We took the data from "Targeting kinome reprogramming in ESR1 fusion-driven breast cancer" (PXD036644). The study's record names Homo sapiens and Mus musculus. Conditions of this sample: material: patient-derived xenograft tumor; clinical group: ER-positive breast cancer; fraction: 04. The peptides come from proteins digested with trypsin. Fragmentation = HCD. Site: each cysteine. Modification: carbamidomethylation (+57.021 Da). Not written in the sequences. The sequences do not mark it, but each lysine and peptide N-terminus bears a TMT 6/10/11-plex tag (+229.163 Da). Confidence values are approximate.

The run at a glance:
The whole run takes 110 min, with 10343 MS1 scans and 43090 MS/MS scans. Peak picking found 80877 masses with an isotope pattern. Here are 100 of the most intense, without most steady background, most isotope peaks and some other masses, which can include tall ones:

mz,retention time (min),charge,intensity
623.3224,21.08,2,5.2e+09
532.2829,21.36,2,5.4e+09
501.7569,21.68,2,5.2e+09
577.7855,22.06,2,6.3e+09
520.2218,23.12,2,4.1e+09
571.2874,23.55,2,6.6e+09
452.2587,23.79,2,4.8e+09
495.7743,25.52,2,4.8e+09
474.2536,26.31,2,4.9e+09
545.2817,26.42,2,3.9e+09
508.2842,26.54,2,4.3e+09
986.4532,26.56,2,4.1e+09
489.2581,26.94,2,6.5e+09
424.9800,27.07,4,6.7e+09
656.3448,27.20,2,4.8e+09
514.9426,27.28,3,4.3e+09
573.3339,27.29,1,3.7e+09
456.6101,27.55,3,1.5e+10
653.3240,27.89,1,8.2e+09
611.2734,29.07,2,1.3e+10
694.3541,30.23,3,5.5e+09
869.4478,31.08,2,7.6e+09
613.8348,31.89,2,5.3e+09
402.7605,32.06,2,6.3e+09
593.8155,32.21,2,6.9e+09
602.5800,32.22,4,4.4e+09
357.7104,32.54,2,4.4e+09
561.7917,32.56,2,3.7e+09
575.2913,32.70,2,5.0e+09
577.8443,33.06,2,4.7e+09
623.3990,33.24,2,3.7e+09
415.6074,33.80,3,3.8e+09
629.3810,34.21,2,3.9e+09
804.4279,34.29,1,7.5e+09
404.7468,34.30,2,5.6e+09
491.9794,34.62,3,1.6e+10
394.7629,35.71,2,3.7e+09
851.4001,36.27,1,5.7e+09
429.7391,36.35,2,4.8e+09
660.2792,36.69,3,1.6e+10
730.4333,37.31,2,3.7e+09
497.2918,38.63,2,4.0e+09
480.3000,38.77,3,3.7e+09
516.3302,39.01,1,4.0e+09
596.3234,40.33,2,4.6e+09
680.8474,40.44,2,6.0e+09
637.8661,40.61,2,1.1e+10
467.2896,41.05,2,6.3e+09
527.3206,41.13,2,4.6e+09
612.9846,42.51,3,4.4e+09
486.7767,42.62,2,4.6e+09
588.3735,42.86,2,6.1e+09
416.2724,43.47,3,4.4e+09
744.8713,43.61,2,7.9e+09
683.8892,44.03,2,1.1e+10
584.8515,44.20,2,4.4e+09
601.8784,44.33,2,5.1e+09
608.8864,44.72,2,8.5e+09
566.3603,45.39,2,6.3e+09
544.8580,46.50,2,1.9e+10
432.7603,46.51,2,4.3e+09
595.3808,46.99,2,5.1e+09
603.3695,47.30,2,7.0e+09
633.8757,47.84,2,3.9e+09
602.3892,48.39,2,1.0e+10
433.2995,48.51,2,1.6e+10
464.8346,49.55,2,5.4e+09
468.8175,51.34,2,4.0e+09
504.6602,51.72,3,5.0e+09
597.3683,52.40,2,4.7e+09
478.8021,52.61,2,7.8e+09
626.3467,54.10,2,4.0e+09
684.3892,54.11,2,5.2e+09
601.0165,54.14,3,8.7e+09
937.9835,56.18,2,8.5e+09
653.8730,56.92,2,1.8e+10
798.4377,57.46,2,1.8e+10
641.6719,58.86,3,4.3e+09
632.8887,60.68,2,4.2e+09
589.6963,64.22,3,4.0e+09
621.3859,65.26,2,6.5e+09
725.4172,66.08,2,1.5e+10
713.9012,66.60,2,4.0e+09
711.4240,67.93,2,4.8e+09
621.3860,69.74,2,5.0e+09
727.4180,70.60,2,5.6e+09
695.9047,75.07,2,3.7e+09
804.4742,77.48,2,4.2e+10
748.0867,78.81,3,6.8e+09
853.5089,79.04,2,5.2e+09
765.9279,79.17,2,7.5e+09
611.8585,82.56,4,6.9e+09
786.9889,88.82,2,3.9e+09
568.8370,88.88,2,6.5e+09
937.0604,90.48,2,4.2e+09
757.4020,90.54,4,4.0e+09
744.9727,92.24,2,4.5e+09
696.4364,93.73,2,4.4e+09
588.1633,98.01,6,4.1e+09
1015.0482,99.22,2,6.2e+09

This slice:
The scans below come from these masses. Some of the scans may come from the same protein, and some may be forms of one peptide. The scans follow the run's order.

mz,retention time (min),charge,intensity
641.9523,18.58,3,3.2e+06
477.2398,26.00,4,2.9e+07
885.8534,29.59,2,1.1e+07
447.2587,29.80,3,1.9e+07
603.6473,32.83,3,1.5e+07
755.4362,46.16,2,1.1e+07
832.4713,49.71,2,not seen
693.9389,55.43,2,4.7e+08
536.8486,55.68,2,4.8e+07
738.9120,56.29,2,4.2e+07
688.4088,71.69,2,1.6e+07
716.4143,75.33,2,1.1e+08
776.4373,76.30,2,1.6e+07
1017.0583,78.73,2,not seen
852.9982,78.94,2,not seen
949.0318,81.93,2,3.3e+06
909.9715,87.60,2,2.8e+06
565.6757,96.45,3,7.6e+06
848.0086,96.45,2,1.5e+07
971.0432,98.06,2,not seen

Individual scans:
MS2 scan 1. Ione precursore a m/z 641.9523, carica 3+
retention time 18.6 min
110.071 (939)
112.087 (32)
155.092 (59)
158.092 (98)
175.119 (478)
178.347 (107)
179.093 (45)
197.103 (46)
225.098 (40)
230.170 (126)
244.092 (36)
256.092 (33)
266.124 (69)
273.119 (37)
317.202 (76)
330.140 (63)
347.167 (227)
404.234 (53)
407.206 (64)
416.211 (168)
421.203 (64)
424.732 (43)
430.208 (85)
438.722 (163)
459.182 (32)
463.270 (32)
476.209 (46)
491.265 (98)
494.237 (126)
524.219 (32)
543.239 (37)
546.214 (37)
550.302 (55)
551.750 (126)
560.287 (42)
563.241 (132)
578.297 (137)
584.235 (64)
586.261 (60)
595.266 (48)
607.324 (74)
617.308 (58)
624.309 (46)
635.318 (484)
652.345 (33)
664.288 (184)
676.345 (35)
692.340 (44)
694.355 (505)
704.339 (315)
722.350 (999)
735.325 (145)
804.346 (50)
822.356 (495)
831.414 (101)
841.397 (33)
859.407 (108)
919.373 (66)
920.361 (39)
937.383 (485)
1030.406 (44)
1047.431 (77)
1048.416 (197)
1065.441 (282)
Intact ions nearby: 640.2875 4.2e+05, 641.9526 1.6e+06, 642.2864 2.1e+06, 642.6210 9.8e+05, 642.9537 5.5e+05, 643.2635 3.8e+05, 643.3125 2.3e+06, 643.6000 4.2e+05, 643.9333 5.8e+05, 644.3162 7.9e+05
Peptide call: SSSSGSHQDSATSEGDR (confidence 99%)
Assigned peaks: 110.071 imm(H), 112.087 imm(R-NH3), 158.092 y1-NH3, 175.119 y1, 197.103 int SH-CO, 225.098 int SH, 230.170 whole tag, 244.092 int QD, 266.124 int HQ, 273.119 y2-NH3, 317.202 b1, 330.140 y3-NH3, 347.167 y3, 404.234 b2, 421.203 b7-H2O(2+), 430.208 b7(2+), 459.182 y4-NH3, 463.270 a3, 476.209 y4, 491.265 b3, 494.237 b8(2+), 524.219 y10-H2O(2+), 543.239 b9-NH3(2+), 546.214 y5-NH3, 550.302 a4, 551.750 b9(2+), 560.287 b4-H2O, 563.241 y5, 578.297 b4, 586.261 b10-H2O(2+), 595.266 b10(2+), 607.324 a5, 617.308 b5-H2O, 635.318 b5, 664.288 y6, 694.355 a6, 704.339 b6-H2O, 722.350 b6, 735.325 y7, 822.356 y8, 831.414 a7, 841.397 b7-H2O, 859.407 b7, 919.373 y9-H2O, 920.361 y9-NH3, 937.383 y9, 1047.431 y10-H2O, 1048.416 y10-NH3, 1065.441 y10

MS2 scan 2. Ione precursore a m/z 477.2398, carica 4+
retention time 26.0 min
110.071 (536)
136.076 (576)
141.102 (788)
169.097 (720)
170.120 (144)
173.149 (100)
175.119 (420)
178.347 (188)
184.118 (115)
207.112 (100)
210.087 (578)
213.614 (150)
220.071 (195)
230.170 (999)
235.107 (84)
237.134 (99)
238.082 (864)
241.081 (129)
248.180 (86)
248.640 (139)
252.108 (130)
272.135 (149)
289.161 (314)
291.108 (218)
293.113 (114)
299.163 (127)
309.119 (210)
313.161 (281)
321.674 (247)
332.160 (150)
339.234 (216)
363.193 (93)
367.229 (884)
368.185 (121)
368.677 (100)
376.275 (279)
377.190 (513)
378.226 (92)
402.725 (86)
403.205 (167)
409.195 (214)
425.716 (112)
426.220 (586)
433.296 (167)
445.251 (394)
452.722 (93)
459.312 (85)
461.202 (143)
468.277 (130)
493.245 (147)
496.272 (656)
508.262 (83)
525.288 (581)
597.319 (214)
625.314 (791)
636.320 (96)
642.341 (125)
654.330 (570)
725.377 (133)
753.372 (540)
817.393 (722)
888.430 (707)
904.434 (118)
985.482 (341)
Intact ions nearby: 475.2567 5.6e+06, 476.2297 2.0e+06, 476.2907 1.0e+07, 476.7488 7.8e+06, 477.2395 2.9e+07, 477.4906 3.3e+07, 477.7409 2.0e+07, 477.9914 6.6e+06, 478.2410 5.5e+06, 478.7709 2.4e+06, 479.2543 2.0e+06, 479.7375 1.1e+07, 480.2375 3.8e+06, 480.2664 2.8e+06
Peptide call: HEEQPAPAYEVHNR (confidence 99%)
Assigned peaks: 110.071 imm(H), 136.076 imm(Y), 141.102 int PA-CO, 169.097 int PA, 175.119 y1, 184.118 b1(2+), 207.112 int AY-CO, 213.614 y3(2+), 230.170 whole tag, 235.107 int AY, 237.134 int VH, 248.640 b2(2+), 252.108 int HN, 272.135 y2-NH3, 289.161 y2, 293.113 int YE, 313.161 b3(2+), 332.160 int PAY, 339.234 a1, 367.229 b1, 368.185 b4-H2O(2+), 368.677 b4-NH3(2+), 377.190 b4(2+), 425.716 b5(2+), 426.220 y3, 452.722 b6-NH3(2+), 461.202 int PAYE, 468.277 a2, 493.245 y8(2+), 496.272 b2, 508.262 y4-NH3, 525.288 y4, 597.319 a3, 625.314 b3, 636.320 y5-H2O, 654.330 y5, 725.377 a4, 753.372 b4, 817.393 y6, 888.430 y7, 904.434 b6-NH3, 985.482 y8

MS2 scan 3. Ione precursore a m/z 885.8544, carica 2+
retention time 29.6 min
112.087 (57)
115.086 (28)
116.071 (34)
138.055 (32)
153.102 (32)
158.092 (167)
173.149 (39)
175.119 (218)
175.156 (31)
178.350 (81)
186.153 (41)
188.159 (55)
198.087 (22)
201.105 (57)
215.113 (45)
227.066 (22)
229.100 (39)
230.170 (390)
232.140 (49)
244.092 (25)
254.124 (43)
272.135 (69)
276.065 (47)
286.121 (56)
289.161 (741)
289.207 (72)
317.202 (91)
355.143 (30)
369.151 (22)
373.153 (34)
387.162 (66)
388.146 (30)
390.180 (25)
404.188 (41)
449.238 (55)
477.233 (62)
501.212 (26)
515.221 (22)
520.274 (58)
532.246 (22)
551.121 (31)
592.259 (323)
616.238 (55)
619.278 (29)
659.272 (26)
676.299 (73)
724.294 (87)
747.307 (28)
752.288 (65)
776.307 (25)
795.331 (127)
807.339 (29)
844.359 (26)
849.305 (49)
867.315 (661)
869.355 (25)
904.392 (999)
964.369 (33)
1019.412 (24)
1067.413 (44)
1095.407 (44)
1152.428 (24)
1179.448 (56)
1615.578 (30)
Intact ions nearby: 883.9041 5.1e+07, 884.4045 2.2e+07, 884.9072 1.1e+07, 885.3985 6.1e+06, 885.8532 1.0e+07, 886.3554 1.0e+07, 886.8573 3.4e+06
Peptide call: SCDCDPMGSQDGGR (confidence 99%)
Assigned peaks: 112.087 imm(R-NH3), 158.092 y1-NH3, 175.119 y1, 201.105 int PM-CO, 215.113 y2-NH3, 229.100 int PM, 230.170 whole tag, 232.140 y2, 244.092 int QD, 272.135 y3-NH3, 276.065 int CD, 286.121 int PMG, 289.161 y3, 289.207 a1, 317.202 b1, 373.153 int PMGS, 387.162 y4-NH3, 388.146 int GSQD, 404.188 y4, 449.238 a2, 477.233 b2, 501.212 y10-H2O(2+), 515.221 y5-NH3, 532.246 y5, 551.121 int CDCD, 592.259 b3, 616.238 int PMGSQD, 619.278 y6, 659.272 y7-NH3, 676.299 y7, 724.294 a4, 752.288 b4, 807.339 y8, 849.305 b5-H2O, 867.315 b5, 904.392 y9, 964.369 b6, 1019.412 y10, 1067.413 a7, 1095.407 b7, 1152.428 b8, 1179.448 y11

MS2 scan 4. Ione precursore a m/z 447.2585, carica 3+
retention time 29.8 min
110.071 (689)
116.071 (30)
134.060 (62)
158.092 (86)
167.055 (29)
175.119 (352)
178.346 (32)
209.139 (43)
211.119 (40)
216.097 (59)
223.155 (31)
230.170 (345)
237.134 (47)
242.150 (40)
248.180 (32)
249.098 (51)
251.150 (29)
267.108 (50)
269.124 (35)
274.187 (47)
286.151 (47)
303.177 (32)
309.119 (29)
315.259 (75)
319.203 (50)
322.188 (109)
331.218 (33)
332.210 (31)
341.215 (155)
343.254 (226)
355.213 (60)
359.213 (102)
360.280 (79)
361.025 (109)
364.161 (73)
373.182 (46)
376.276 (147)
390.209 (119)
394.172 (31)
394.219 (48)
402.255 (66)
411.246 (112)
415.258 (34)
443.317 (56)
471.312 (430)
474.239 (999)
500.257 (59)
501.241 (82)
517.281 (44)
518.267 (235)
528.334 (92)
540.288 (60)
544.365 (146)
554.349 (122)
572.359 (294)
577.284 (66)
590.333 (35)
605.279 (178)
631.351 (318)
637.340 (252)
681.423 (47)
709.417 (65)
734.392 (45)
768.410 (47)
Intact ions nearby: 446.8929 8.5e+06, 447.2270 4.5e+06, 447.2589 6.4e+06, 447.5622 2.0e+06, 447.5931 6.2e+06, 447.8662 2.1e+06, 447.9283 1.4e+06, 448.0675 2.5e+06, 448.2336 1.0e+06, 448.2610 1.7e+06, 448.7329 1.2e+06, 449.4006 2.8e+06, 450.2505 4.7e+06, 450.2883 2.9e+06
Peptide call: LQTHLQSQR (confidence 99%)
Assigned peaks: 110.071 imm(H), 158.092 y1-NH3, 175.119 y1, 216.097 int QS, 223.155 int HL-CO, 230.170 whole tag, 242.150 int LQ, 251.150 int HL, 286.151 y2-NH3, 303.177 y2, 315.259 a1, 343.254 b1, 355.213 b4(2+), 373.182 y3-NH3, 390.209 y3, 443.317 a2, 471.312 b2, 500.257 y4-H2O, 501.241 y4-NH3, 518.267 y4, 544.365 a3, 554.349 b3-H2O, 572.359 b3, 631.351 y5, 681.423 a4, 709.417 b4, 768.410 y6
Probably mixed in: EDMPPEHVR (3+), giving 274.187 y2, 411.246 y3, 474.239 b2, 540.288 y4, 605.279 b3, 637.340 y5, 734.392 y6

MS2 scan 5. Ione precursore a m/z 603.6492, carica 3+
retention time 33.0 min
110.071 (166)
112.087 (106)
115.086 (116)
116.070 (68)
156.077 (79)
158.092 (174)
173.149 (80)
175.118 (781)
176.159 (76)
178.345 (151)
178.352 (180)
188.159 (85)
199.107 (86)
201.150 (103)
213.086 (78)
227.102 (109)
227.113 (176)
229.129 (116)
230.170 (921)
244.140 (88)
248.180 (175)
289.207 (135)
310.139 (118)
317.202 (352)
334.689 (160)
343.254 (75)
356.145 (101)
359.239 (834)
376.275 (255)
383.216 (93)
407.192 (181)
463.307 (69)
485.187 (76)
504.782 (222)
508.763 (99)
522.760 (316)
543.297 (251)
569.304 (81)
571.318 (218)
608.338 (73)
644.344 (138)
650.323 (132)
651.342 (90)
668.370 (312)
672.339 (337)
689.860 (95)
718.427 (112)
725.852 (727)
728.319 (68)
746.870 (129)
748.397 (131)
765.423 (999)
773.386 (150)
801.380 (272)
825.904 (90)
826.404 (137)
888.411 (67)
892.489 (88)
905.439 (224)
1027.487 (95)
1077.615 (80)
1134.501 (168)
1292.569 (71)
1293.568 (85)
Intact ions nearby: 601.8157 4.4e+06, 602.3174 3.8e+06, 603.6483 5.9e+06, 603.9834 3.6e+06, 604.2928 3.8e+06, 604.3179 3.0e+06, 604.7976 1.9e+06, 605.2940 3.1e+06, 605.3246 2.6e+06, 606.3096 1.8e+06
Peptide call: SPEEESRPPPDLAR (confidence 99%)
Assigned peaks: 112.087 imm(R-NH3), 158.092 y1-NH3, 175.118 y1, 199.107 int PE-CO, 213.086 int PD, 227.102 int PE, 229.129 y2-NH3, 230.170 whole tag, 244.140 int SR, 289.207 a1, 310.139 int PPD, 317.202 b1, 334.689 y6(2+), 356.145 int PEE, 359.239 y3, 383.216 y7(2+), 407.192 int PPPD, 485.187 int PEEE, 504.782 y9(2+), 522.760 b7(2+), 543.297 b3, 569.304 y10(2+), 571.318 y5, 644.344 a4, 651.342 y6-NH3, 668.370 y6, 672.339 b4, 725.852 b11(2+), 728.319 int PEEESR, 746.870 y13(2+), 748.397 y7-NH3, 765.423 y7, 773.386 b12-H2O(2+), 801.380 b5, 888.411 b6, 1027.487 b7-NH3

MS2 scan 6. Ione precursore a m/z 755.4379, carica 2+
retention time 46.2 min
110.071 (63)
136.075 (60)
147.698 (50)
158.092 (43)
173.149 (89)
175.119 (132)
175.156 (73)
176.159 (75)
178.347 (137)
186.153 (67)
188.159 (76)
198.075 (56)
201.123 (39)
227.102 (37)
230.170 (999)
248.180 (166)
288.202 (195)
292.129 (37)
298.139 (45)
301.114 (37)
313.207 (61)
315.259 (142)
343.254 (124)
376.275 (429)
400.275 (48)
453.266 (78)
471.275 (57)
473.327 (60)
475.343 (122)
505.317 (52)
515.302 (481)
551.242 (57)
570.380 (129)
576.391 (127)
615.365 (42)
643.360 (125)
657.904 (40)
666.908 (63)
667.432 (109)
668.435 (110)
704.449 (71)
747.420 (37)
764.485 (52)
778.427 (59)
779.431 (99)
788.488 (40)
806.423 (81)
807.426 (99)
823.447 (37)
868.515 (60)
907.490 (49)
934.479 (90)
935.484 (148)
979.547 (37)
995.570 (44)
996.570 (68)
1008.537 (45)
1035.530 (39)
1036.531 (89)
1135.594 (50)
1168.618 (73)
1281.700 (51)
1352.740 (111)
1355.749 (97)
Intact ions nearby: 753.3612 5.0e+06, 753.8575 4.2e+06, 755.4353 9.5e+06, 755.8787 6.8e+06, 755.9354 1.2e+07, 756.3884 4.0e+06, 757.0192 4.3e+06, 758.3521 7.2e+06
Peptide call: LGDQYQTVK (confidence 99%)
Assigned peaks: 136.075 imm(Y), 230.170 whole tag, 301.114 int GDQ, 315.259 a1, 343.254 b1, 376.275 y1, 400.275 b2, 475.343 y2, 515.302 b3, 576.391 y3, 615.365 a4, 643.360 b4, 704.449 y4, 778.427 a5, 806.423 b5, 934.479 b6, 995.570 y6, 1035.530 b7

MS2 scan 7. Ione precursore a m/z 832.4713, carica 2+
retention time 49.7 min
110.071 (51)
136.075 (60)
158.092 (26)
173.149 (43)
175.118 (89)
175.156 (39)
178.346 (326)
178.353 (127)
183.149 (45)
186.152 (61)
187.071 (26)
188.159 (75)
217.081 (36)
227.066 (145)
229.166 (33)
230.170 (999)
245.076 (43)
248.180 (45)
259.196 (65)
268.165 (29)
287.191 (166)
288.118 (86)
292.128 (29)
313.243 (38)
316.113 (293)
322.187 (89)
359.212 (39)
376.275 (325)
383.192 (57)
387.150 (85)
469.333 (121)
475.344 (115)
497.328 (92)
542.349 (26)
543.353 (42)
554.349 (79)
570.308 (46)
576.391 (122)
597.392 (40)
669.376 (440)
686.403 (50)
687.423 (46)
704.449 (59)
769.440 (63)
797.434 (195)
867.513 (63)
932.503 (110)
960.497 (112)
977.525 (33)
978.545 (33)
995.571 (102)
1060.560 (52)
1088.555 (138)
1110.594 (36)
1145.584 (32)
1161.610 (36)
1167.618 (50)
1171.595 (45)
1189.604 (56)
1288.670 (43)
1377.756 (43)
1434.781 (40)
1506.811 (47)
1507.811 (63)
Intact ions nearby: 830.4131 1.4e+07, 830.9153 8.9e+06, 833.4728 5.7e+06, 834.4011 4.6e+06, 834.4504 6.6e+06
Compared with scan 6, the neutral mass is about 154.07 Da heavier. Shared peaks include that scan's y1, y2, y3, y4 and y6. Moved by the same mass: scan 6's b1 to 497.328 (b3 here), b2 to 554.349 (b4 here), b3 to 669.376 (b5 here), b4 to 797.434 (b6 here), b5 to 960.497 (b7 here).
Peptide call: GPLGDQYQTVK (confidence 99%)
Assigned peaks: 136.075 imm(Y), 230.170 whole tag, 259.196 a1, 268.165 int PLG, 287.191 b1, 292.128 int QY, 376.275 y1, 383.192 int PLGD, 469.333 a3, 475.344 y2, 497.328 b3, 554.349 b4, 576.391 y3, 669.376 b5, 687.423 y4-NH3, 704.449 y4, 769.440 a6, 797.434 b6, 867.513 y5, 932.503 a7, 960.497 b7, 978.545 y6-NH3, 995.571 y6, 1060.560 a8, 1088.555 b8, 1110.594 y7, 1161.610 a9, 1167.618 y8, 1171.595 b9-H2O, 1189.604 b9, 1288.670 b10, 1377.756 y10

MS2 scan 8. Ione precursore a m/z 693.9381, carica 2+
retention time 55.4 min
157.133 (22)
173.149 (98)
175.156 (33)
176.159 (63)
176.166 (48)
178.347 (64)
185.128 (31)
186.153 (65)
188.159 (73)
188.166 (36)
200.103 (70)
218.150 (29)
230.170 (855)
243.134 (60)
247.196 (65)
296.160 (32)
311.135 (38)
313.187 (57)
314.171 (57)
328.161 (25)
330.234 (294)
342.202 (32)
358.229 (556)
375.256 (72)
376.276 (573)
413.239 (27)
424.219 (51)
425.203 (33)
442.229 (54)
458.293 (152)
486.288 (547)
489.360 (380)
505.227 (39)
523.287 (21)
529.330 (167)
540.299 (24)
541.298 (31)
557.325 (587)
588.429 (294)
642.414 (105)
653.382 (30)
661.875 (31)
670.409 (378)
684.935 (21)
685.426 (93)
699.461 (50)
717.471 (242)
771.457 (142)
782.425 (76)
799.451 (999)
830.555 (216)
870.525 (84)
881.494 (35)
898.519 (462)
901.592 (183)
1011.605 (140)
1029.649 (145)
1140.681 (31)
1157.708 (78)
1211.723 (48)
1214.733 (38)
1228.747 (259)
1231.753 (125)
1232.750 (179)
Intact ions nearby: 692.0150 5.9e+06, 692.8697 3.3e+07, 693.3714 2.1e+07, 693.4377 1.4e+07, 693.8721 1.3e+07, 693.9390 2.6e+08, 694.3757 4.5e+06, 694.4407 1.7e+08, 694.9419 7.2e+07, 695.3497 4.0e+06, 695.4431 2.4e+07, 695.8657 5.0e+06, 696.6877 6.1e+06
Peptide call: QQALEVIK (confidence 99%)
Assigned peaks: 157.133 int AL-CO, 185.128 int AL, 200.103 int QA, 230.170 whole tag, 243.134 int LE, 296.160 int ALE-H2O, 313.187 int QAL, 314.171 int ALE, 330.234 a1, 342.202 int LEV, 358.229 b1, 376.276 y1, 413.239 int ALEV, 442.229 int QALE, 458.293 a2, 486.288 b2, 489.360 y2, 529.330 a3, 540.299 b3-NH3, 557.325 b3, 588.429 y3, 642.414 a4, 653.382 b4-NH3, 670.409 b4, 684.935 p-H2O(2+), 685.426 p-NH3(2+), 699.461 y4-H2O, 717.471 y4, 771.457 a5, 782.425 b5-NH3, 799.451 b5, 830.555 y5, 870.525 a6, 881.494 b6-NH3, 898.519 b6, 901.592 y6, 1011.605 b7, 1029.649 y7

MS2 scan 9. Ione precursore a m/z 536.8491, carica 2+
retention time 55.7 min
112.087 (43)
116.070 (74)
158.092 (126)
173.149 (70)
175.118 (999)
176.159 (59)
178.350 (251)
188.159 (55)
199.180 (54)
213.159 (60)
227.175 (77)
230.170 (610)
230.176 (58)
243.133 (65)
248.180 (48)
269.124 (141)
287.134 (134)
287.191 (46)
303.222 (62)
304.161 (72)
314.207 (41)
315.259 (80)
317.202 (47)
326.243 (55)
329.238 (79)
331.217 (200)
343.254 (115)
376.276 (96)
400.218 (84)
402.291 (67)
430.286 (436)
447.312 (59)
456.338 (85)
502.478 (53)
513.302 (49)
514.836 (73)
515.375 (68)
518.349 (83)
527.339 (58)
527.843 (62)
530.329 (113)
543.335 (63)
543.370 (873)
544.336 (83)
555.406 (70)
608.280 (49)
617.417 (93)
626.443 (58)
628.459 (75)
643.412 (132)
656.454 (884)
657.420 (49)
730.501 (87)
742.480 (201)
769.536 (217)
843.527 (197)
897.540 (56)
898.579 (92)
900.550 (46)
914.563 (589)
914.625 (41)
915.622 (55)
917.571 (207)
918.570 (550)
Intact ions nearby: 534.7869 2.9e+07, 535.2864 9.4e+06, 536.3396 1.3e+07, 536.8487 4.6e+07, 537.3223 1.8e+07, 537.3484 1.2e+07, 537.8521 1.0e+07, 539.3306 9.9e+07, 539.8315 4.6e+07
Peptide call: TVILIER (confidence 99%)
Assigned peaks: 112.087 imm(R-NH3), 158.092 y1-NH3, 175.118 y1, 199.180 int IL-CO, 213.159 int VI, 227.175 int IL, 230.170 whole tag, 243.133 int IE, 287.134 y2-NH3, 303.222 a1, 304.161 y2, 326.243 int VIL, 331.217 b1, 400.218 y3-NH3, 402.291 a2, 430.286 b2, 513.302 y4-NH3, 515.375 a3, 527.843 p-H2O(2+), 530.329 y4, 543.370 b3, 628.459 a4, 643.412 y5, 656.454 b4, 742.480 y6, 769.536 b5, 898.579 b6

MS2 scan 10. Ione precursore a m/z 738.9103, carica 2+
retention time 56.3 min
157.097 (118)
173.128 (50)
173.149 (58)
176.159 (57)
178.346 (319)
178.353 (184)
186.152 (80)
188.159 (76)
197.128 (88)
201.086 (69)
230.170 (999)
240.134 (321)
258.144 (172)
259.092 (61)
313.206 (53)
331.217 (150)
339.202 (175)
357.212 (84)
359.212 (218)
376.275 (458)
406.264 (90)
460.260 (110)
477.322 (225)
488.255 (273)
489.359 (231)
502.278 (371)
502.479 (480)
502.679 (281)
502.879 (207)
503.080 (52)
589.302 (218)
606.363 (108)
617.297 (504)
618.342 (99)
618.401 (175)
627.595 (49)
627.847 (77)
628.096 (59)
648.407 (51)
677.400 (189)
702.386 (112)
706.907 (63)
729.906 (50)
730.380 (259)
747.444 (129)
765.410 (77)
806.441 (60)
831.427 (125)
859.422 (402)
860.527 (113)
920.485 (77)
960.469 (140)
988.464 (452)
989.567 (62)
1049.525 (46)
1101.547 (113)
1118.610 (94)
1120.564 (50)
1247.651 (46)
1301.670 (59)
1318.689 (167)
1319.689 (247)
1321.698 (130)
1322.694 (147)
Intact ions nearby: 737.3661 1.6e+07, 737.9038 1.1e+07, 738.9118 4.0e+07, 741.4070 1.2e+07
Peptide call: EEELEELK (confidence 99%)
Assigned peaks: 230.170 whole tag, 331.217 a1, 359.212 b1, 376.275 y1, 460.260 a2, 488.255 b2, 489.359 y2, 589.302 a3, 617.297 b3, 618.401 y3, 702.386 a4, 729.906 p-H2O(2+), 730.380 b4, 747.444 y4, 831.427 a5, 859.422 b5, 860.527 y5, 960.469 a6, 988.464 b6, 989.567 y6, 1101.547 b7, 1118.610 y7

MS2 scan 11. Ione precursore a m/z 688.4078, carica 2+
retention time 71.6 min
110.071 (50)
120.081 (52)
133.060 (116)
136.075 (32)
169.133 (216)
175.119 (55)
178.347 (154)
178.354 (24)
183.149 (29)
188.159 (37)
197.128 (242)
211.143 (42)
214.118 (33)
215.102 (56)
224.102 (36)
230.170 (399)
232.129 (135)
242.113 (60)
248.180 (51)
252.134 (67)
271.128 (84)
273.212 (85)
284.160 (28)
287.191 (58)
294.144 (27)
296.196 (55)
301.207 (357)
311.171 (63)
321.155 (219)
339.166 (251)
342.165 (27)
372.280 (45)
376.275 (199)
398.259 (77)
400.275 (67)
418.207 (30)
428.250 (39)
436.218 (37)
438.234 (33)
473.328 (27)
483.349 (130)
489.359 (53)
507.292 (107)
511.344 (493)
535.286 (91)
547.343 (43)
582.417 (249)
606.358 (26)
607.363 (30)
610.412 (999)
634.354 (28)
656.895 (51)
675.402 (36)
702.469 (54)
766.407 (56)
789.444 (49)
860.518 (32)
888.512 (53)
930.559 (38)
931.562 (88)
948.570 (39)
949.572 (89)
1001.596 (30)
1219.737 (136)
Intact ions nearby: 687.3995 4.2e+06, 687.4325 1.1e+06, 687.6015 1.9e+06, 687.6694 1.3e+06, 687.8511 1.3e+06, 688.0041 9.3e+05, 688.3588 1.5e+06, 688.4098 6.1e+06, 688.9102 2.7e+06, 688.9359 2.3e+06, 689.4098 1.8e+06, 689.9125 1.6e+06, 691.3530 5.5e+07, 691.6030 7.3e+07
Peptide call: APLVPPGSPVVN (confidence 99%)
Assigned peaks: 133.060 y1, 214.118 y2-H2O, 215.102 y2-NH3, 224.102 int PGS-H2O, 230.170 whole tag, 232.129 y2, 242.113 int PGS, 252.134 int PPG, 273.212 a1, 284.160 int SPV, 296.196 int PVV, 301.207 b1, 339.166 int PPGS, 398.259 b2, 428.250 y4, 436.218 int PPGSP, 438.234 int PGSPV, 483.349 a3, 511.344 b3, 535.286 int PPGSPV, 582.417 a4, 610.412 b4, 766.407 y8, 930.559 b8-H2O, 948.570 b8

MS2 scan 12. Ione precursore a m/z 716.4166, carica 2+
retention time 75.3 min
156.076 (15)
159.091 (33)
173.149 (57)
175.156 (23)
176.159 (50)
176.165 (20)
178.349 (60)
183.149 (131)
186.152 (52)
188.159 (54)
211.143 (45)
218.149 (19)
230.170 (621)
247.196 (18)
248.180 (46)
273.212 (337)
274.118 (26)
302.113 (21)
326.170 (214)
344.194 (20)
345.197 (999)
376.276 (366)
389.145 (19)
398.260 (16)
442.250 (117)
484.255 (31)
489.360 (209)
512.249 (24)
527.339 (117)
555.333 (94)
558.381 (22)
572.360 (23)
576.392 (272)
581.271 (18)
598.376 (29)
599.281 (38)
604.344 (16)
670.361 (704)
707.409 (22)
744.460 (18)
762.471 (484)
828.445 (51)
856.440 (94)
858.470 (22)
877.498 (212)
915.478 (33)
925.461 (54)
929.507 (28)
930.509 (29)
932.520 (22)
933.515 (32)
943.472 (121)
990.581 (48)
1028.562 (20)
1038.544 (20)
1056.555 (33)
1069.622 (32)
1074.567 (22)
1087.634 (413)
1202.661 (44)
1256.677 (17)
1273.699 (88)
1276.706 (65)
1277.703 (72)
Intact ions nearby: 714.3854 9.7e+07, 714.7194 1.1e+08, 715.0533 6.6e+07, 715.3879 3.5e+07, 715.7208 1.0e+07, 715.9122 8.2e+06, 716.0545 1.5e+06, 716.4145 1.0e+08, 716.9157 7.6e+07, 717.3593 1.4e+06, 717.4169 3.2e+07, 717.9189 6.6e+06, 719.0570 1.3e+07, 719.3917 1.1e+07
Peptide call: DPIDWSLK (confidence 99%)
Assigned peaks: 159.091 imm(W), 183.149 int PI-CO, 211.143 int PI, 230.170 whole tag, 274.118 int WS, 302.113 int DW, 326.170 int PID, 345.197 b1, 376.276 y1, 389.145 int DWS, 442.250 b2, 489.360 y2, 512.249 int PIDW, 527.339 a3, 555.333 b3, 558.381 y3-H2O, 576.392 y3, 599.281 int PIDWS, 670.361 b4, 707.409 p-H2O(2+), 744.460 y4-H2O, 762.471 y4, 828.445 a5, 856.440 b5, 877.498 y5, 915.478 a6, 925.461 b6-H2O, 943.472 b6, 990.581 y6, 1028.562 a7, 1038.544 b7-H2O, 1056.555 b7, 1069.622 y7-H2O, 1087.634 y7

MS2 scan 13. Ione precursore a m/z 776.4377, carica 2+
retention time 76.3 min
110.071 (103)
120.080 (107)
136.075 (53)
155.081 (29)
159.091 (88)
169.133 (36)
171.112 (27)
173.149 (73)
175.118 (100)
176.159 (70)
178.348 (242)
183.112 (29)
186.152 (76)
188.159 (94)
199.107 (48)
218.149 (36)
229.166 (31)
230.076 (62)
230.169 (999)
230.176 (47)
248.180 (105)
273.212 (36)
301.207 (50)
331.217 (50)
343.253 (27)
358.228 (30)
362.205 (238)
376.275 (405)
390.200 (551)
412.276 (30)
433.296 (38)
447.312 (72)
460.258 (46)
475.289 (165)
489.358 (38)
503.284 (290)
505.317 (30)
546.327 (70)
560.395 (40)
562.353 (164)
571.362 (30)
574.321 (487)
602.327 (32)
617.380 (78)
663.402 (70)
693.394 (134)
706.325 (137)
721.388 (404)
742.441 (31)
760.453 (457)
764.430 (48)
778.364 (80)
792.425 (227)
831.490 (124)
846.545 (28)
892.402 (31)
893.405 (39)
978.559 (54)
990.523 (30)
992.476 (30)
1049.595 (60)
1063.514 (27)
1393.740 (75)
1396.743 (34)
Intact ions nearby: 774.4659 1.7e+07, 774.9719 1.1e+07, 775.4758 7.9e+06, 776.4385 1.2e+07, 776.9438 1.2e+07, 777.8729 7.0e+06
Peptide call: CIAFAPTWK (confidence 99%)
Assigned peaks: 120.080 imm(F), 159.091 imm(W), 171.112 int PT-CO, 199.107 int PT, 230.169 whole tag, 362.205 a1, 376.275 y1, 390.200 b1, 475.289 a2, 503.284 b2, 546.327 a3, 562.353 y2, 574.321 b3, 663.402 y3, 693.394 a4, 721.388 b4, 742.441 y4-H2O, 760.453 y4, 764.430 a5, 792.425 b5, 831.490 y5, 978.559 y6, 990.523 b7, 1049.595 y7

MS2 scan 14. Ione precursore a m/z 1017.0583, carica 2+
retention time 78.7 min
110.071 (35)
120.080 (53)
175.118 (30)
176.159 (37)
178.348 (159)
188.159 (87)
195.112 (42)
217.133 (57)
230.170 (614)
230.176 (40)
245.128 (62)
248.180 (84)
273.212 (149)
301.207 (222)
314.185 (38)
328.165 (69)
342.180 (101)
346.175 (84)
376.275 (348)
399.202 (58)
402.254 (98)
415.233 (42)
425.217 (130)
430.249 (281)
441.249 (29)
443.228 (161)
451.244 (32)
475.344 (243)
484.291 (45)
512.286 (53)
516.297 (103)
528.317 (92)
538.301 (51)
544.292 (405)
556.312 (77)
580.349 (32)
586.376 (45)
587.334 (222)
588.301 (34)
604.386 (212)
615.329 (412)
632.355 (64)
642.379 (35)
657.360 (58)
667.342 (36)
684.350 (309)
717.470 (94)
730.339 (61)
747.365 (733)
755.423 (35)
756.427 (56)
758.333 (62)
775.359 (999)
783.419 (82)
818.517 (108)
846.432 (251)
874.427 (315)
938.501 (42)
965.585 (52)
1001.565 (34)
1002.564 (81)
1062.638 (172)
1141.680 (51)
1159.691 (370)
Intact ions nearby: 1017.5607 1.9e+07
Peptide call: AENACVPPFTIEVK (confidence 99%)
Assigned peaks: 120.080 imm(F), 195.112 int PP, 217.133 int PF-CO, 230.170 whole tag, 245.128 int PF, 273.212 a1, 301.207 b1, 328.165 int PFT-H2O, 342.180 int PPF, 346.175 int PFT, 376.275 y1, 402.254 a2, 430.249 b2, 441.249 int VPPF, 443.228 int PPFT, 475.344 y2, 516.297 a3, 544.292 b3, 556.312 int PPFTI, 580.349 y8(2+), 586.376 y3-H2O, 587.334 a4, 588.301 int PFTIE, 604.386 y3, 615.329 b4, 717.470 y4, 747.365 a5, 758.333 b5-NH3, 775.359 b5, 818.517 y5, 846.432 a6, 874.427 b6, 965.585 y6, 1062.638 y7, 1141.680 y8-H2O, 1159.691 y8

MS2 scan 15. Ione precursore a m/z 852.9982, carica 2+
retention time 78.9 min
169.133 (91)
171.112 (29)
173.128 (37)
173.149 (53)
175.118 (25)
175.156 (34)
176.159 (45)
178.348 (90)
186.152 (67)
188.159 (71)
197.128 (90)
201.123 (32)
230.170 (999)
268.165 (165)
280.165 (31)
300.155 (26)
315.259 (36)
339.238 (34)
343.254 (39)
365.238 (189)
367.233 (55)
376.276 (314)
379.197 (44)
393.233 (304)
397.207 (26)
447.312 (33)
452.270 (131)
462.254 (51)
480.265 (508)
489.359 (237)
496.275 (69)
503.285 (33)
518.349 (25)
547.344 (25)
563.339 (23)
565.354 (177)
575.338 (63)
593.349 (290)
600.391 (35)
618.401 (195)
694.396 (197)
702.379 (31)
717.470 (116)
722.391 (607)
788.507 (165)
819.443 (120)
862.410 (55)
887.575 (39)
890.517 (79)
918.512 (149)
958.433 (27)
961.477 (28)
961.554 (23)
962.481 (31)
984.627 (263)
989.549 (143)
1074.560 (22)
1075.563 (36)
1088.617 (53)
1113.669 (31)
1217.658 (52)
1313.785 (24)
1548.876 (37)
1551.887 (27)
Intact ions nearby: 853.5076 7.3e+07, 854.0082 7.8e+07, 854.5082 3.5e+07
Peptide call: LCAGACVLLAAK (confidence 90%)
Assigned peaks: 230.170 whole tag, 315.259 a1, 343.254 b1, 376.276 y1, 447.312 y2, 503.285 b2, 518.349 y3, 593.349 y10-NH3(2+), 702.379 b5, 862.410 b6, 961.477 b7, 962.481 b7 isotope, 1074.560 b8
Probably mixed in: YSLEPVAVELK (2+), giving 480.265 b2, 489.359 y2, 618.401 y3, 717.470 y4, 722.391 b4, 788.507 y5, 819.443 b5, 887.575 y6, 918.512 b6, 984.627 y7, 989.549 b7, 1088.617 b8, 1113.669 y8, 1217.658 b9, 1313.785 y10

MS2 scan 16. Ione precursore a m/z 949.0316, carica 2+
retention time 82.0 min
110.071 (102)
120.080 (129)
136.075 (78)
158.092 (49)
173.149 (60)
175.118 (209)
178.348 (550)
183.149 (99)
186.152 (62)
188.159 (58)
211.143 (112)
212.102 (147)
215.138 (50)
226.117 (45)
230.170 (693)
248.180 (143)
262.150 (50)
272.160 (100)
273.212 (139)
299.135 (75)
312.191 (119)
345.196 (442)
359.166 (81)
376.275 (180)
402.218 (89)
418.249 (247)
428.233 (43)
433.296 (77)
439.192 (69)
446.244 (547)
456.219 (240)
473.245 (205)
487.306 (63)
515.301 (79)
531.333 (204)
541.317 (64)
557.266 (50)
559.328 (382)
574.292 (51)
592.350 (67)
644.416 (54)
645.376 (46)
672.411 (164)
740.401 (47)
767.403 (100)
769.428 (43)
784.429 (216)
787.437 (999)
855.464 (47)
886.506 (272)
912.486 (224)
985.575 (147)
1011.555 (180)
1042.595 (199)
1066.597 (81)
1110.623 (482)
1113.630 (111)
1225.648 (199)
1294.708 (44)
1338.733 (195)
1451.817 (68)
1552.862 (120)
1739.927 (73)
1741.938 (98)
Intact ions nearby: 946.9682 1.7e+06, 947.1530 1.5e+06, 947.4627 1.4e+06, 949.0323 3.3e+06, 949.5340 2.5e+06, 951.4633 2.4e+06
Peptide call: DTIIDVVGAPLTPNSR (confidence 99%)
Assigned peaks: 158.092 y1-NH3, 175.118 y1, 183.149 int PL-CO, 211.143 int PL, 212.102 int PN, 215.138 int TI, 226.117 int GAP, 230.170 whole tag, 262.150 y2, 299.135 int PNS, 312.191 int PLT, 345.196 b1, 359.166 y3-NH3, 418.249 a2, 428.233 y8(2+), 446.244 b2, 456.219 y4-NH3, 473.245 y4, 531.333 a3, 541.317 b3-H2O, 557.266 y5-NH3, 559.328 b3, 574.292 y5, 644.416 a4, 672.411 b4, 767.403 y7-NH3, 769.428 b5-H2O, 784.429 y7, 787.437 b5, 855.464 y8, 886.506 b6, 912.486 y9, 985.575 b7, 1011.555 y10, 1042.595 b8, 1110.623 y11, 1113.630 b9, 1225.648 y12, 1338.733 y13, 1451.817 y14, 1552.862 y15

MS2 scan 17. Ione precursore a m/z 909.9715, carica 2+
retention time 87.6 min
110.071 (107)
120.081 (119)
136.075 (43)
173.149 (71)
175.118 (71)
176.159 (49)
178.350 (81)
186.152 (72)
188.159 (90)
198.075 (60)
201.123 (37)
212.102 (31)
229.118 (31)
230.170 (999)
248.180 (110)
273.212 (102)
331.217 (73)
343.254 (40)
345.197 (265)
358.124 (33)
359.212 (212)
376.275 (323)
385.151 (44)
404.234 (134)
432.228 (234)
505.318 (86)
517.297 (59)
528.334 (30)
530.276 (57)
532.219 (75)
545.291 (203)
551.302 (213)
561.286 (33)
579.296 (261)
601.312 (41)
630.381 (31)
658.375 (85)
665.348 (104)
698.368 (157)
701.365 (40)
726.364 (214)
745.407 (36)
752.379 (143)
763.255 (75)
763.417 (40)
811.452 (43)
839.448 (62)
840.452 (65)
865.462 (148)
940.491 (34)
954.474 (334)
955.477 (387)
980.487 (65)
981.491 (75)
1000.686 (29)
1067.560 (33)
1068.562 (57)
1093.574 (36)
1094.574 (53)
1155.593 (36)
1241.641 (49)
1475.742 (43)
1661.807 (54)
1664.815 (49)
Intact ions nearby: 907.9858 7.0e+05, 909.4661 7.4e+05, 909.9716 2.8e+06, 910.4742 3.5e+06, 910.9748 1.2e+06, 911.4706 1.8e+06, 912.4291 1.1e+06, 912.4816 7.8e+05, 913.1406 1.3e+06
Peptide call: DSFFLDLSCEK (confidence 99%)
Assigned peaks: 120.081 imm(F), 230.170 whole tag, 345.197 b1, 376.275 y1, 404.234 a2, 432.228 b2, 505.318 y2, 551.302 a3, 561.286 b3-H2O, 579.296 b3, 665.348 y3, 698.368 a4, 726.364 b4, 752.379 y4, 811.452 a5, 839.448 b5, 840.452 b5 isotope, 865.462 y5, 954.474 b6, 955.477 b6 isotope, 980.487 y6, 981.491 y6 isotope, 1067.560 b7, 1093.574 y7

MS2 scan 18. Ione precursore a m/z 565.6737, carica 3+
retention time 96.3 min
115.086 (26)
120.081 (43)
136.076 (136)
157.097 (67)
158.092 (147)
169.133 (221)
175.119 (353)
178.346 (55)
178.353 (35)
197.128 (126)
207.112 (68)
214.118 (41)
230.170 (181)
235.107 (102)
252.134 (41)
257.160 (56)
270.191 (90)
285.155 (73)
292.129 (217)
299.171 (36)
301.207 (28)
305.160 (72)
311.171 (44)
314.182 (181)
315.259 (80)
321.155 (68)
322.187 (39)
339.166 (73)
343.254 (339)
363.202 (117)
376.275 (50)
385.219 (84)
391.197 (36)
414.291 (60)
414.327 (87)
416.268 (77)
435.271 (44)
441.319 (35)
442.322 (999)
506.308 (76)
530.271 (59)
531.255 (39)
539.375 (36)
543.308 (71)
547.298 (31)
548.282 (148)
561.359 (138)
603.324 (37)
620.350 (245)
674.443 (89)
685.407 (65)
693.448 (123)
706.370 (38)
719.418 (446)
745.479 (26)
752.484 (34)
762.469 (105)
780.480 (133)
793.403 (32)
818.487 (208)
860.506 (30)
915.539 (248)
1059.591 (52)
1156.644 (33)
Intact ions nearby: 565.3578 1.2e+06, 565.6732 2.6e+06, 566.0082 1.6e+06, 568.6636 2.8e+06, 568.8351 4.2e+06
Peptide call: LVPPGSPVVNALFR (confidence 99%)
Assigned peaks: 120.081 imm(F), 158.092 y1-NH3, 169.133 int VP-CO, 175.119 y1, 197.128 int VP, 214.118 int VN, 230.170 whole tag, 252.134 int PPG, 285.155 int VNA, 299.171 int NAL, 305.160 y2-NH3, 315.259 a1, 322.187 y2, 339.166 int PPGS, 343.254 b1, 414.327 a2, 435.271 y3, 442.322 b2, 506.308 y4, 539.375 b3, 603.324 y5-NH3, 620.350 y5, 693.448 b5, 719.418 y6, 752.484 a6, 762.469 b6-H2O, 780.480 b6, 818.487 y7, 915.539 y8, 1059.591 y10, 1156.644 y11

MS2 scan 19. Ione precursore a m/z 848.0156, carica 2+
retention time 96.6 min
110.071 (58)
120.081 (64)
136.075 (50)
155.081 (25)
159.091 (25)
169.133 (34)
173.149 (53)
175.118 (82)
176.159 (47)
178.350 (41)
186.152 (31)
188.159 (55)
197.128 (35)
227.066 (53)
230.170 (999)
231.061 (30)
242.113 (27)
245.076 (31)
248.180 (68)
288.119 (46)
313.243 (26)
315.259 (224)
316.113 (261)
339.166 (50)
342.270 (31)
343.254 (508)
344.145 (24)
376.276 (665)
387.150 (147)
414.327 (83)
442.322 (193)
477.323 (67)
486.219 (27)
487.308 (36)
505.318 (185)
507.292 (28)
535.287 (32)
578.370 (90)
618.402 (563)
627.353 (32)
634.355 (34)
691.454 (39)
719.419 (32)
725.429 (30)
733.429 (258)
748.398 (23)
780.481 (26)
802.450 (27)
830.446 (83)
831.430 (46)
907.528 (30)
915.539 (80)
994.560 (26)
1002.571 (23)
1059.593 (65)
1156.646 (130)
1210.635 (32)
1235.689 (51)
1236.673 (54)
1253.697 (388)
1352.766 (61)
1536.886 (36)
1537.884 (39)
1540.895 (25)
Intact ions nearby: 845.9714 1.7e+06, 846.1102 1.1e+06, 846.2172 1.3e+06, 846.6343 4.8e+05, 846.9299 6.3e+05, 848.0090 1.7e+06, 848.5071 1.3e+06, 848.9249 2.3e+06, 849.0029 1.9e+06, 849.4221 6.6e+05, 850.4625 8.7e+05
The same neutral mass as scan 18, in a different charge state and at about the same time. Recurring here: scan 18's b1, b2, b6, y1, y6, y8, y10 and y11.
Peptide call: LVPPGSPVVNALFR (confidence 90%)
Assigned peaks: 120.081 imm(F), 175.118 y1, 230.170 whole tag, 242.113 int PGS, 315.259 a1, 339.166 int PPGS, 343.254 b1, 414.327 a2, 442.322 b2, 535.287 int PPGSPV, 627.353 y12(2+), 719.419 y6, 780.481 b6, 915.539 y8, 1002.571 y9, 1059.593 y10, 1156.646 y11, 1235.689 y12-H2O, 1236.673 y12-NH3, 1253.697 y12, 1352.766 y13

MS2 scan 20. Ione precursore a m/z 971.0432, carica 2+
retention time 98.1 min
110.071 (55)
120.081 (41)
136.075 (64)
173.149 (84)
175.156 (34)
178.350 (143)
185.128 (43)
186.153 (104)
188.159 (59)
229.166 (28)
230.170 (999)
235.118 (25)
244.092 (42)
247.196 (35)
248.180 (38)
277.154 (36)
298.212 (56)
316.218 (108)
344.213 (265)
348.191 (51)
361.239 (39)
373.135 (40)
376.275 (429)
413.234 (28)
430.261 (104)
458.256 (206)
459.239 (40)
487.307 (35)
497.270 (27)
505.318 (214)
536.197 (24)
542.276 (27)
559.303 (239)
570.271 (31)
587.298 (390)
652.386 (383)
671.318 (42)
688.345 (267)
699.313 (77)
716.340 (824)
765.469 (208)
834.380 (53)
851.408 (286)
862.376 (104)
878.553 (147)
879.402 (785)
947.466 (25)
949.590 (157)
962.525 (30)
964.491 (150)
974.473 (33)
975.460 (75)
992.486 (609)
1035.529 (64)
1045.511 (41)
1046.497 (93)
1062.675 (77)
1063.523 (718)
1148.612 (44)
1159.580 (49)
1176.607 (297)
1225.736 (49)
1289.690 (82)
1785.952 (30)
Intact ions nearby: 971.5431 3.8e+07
Peptide call: NNEEYLALIFEK (confidence 90%)
Assigned peaks: 120.081 imm(F), 136.075 imm(Y), 185.128 int LA, 230.170 whole tag, 244.092 int NE, 277.154 int YL, 298.212 int LAL, 316.218 a1, 344.213 b1, 348.191 int YLA, 373.135 int NEE, 376.275 y1, 430.261 a2, 458.256 b2, 487.307 y2-H2O, 505.318 y2, 536.197 int NEEY, 559.303 a3, 570.271 b3-NH3, 587.298 b3, 652.386 y3, 688.345 a4, 699.313 b4-NH3, 716.340 b4, 765.469 y4, 851.408 a5, 862.376 b5-NH3, 878.553 y5, 879.402 b5, 949.590 y6, 962.525 p-NH3(2+), 964.491 a6, 974.473 b6-H2O, 975.460 b6-NH3, 992.486 b6, 1035.529 a7, 1045.511 b7-H2O, 1046.497 b7-NH3, 1062.675 y7, 1063.523 b7, 1148.612 a8, 1159.580 b8-NH3, 1176.607 b8, 1225.736 y8, 1289.690 b9

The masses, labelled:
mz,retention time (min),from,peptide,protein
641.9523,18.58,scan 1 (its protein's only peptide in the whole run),SSSSGSHQDSATSEGDR,Cdkn2aip (rests on one peptide)
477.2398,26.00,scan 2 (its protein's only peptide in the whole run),HEEQPAPAYEVHNR,Tjp1 (rests on one peptide)
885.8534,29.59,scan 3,SCDCDPMGSQDGGR,LAMB2
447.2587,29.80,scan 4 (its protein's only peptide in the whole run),LQTHLQSQR,BRPF1 (rests on one peptide)
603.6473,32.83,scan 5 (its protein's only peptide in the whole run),SPEEESRPPPDLAR,RPAP1 (rests on one peptide)
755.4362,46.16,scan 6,LGDQYQTVK,LAMB2
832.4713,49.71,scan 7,GPLGDQYQTVK,LAMB2
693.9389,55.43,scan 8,QQALEVIK,SBDS
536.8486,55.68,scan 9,TVILIER,SBDS
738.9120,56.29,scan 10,EEELEELK,Psme3ip1
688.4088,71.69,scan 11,APLVPPGSPVVN,ISYNA1
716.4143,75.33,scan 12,DPIDWSLK,GATM
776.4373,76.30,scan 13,CIAFAPTWK,QSOX1
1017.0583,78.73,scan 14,AENACVPPFTIEVK,GATM
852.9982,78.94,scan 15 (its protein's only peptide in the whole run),LCAGACVLLAAK,CABLES1 (or a close relative) (rests on one peptide)
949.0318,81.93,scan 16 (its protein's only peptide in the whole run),DTIIDVVGAPLTPNSR,DMAP1 (rests on one peptide)
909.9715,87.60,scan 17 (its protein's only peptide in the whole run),DSFFLDLSCEK,NVL (rests on one peptide)
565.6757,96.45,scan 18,LVPPGSPVVNALFR,ISYNA1
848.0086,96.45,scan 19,LVPPGSPVVNALFR,ISYNA1
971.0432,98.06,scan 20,NNEEYLALIFEK,QSOX1

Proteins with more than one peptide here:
- Scans 3, 6 and 7: 3 peptides of Laminin subunit beta-2 (LAMB2, P55268, Homo sapiens). These scans cover residues 409-422 and 1704-1714 of its 1798 residues.
- Scans 8 and 9: 2 peptides of Ribosome maturation protein SBDS (SBDS, Q9Y3A5, Homo sapiens). These scans cover residues 129-135 and 152-159 of its 250 residues.
- Scans 11, 18 and 19: 2 peptides of Inositol-3-phosphate synthase 1 (ISYNA1, Q9NPH2, Homo sapiens). These scans cover residues 466-481 of its 558 residues.
- Scans 12 and 14: 2 peptides of Glycine amidinotransferase, mitochondrial (GATM, P50440, Homo sapiens). These scans cover residues 83-96 and 145-152 of its 423 residues.
- Scans 13 and 20: 2 peptides of Sulfhydryl oxidase 1 (QSOX1, O00391, Homo sapiens). These scans cover residues 73-81 and 183-194 of its 747 residues.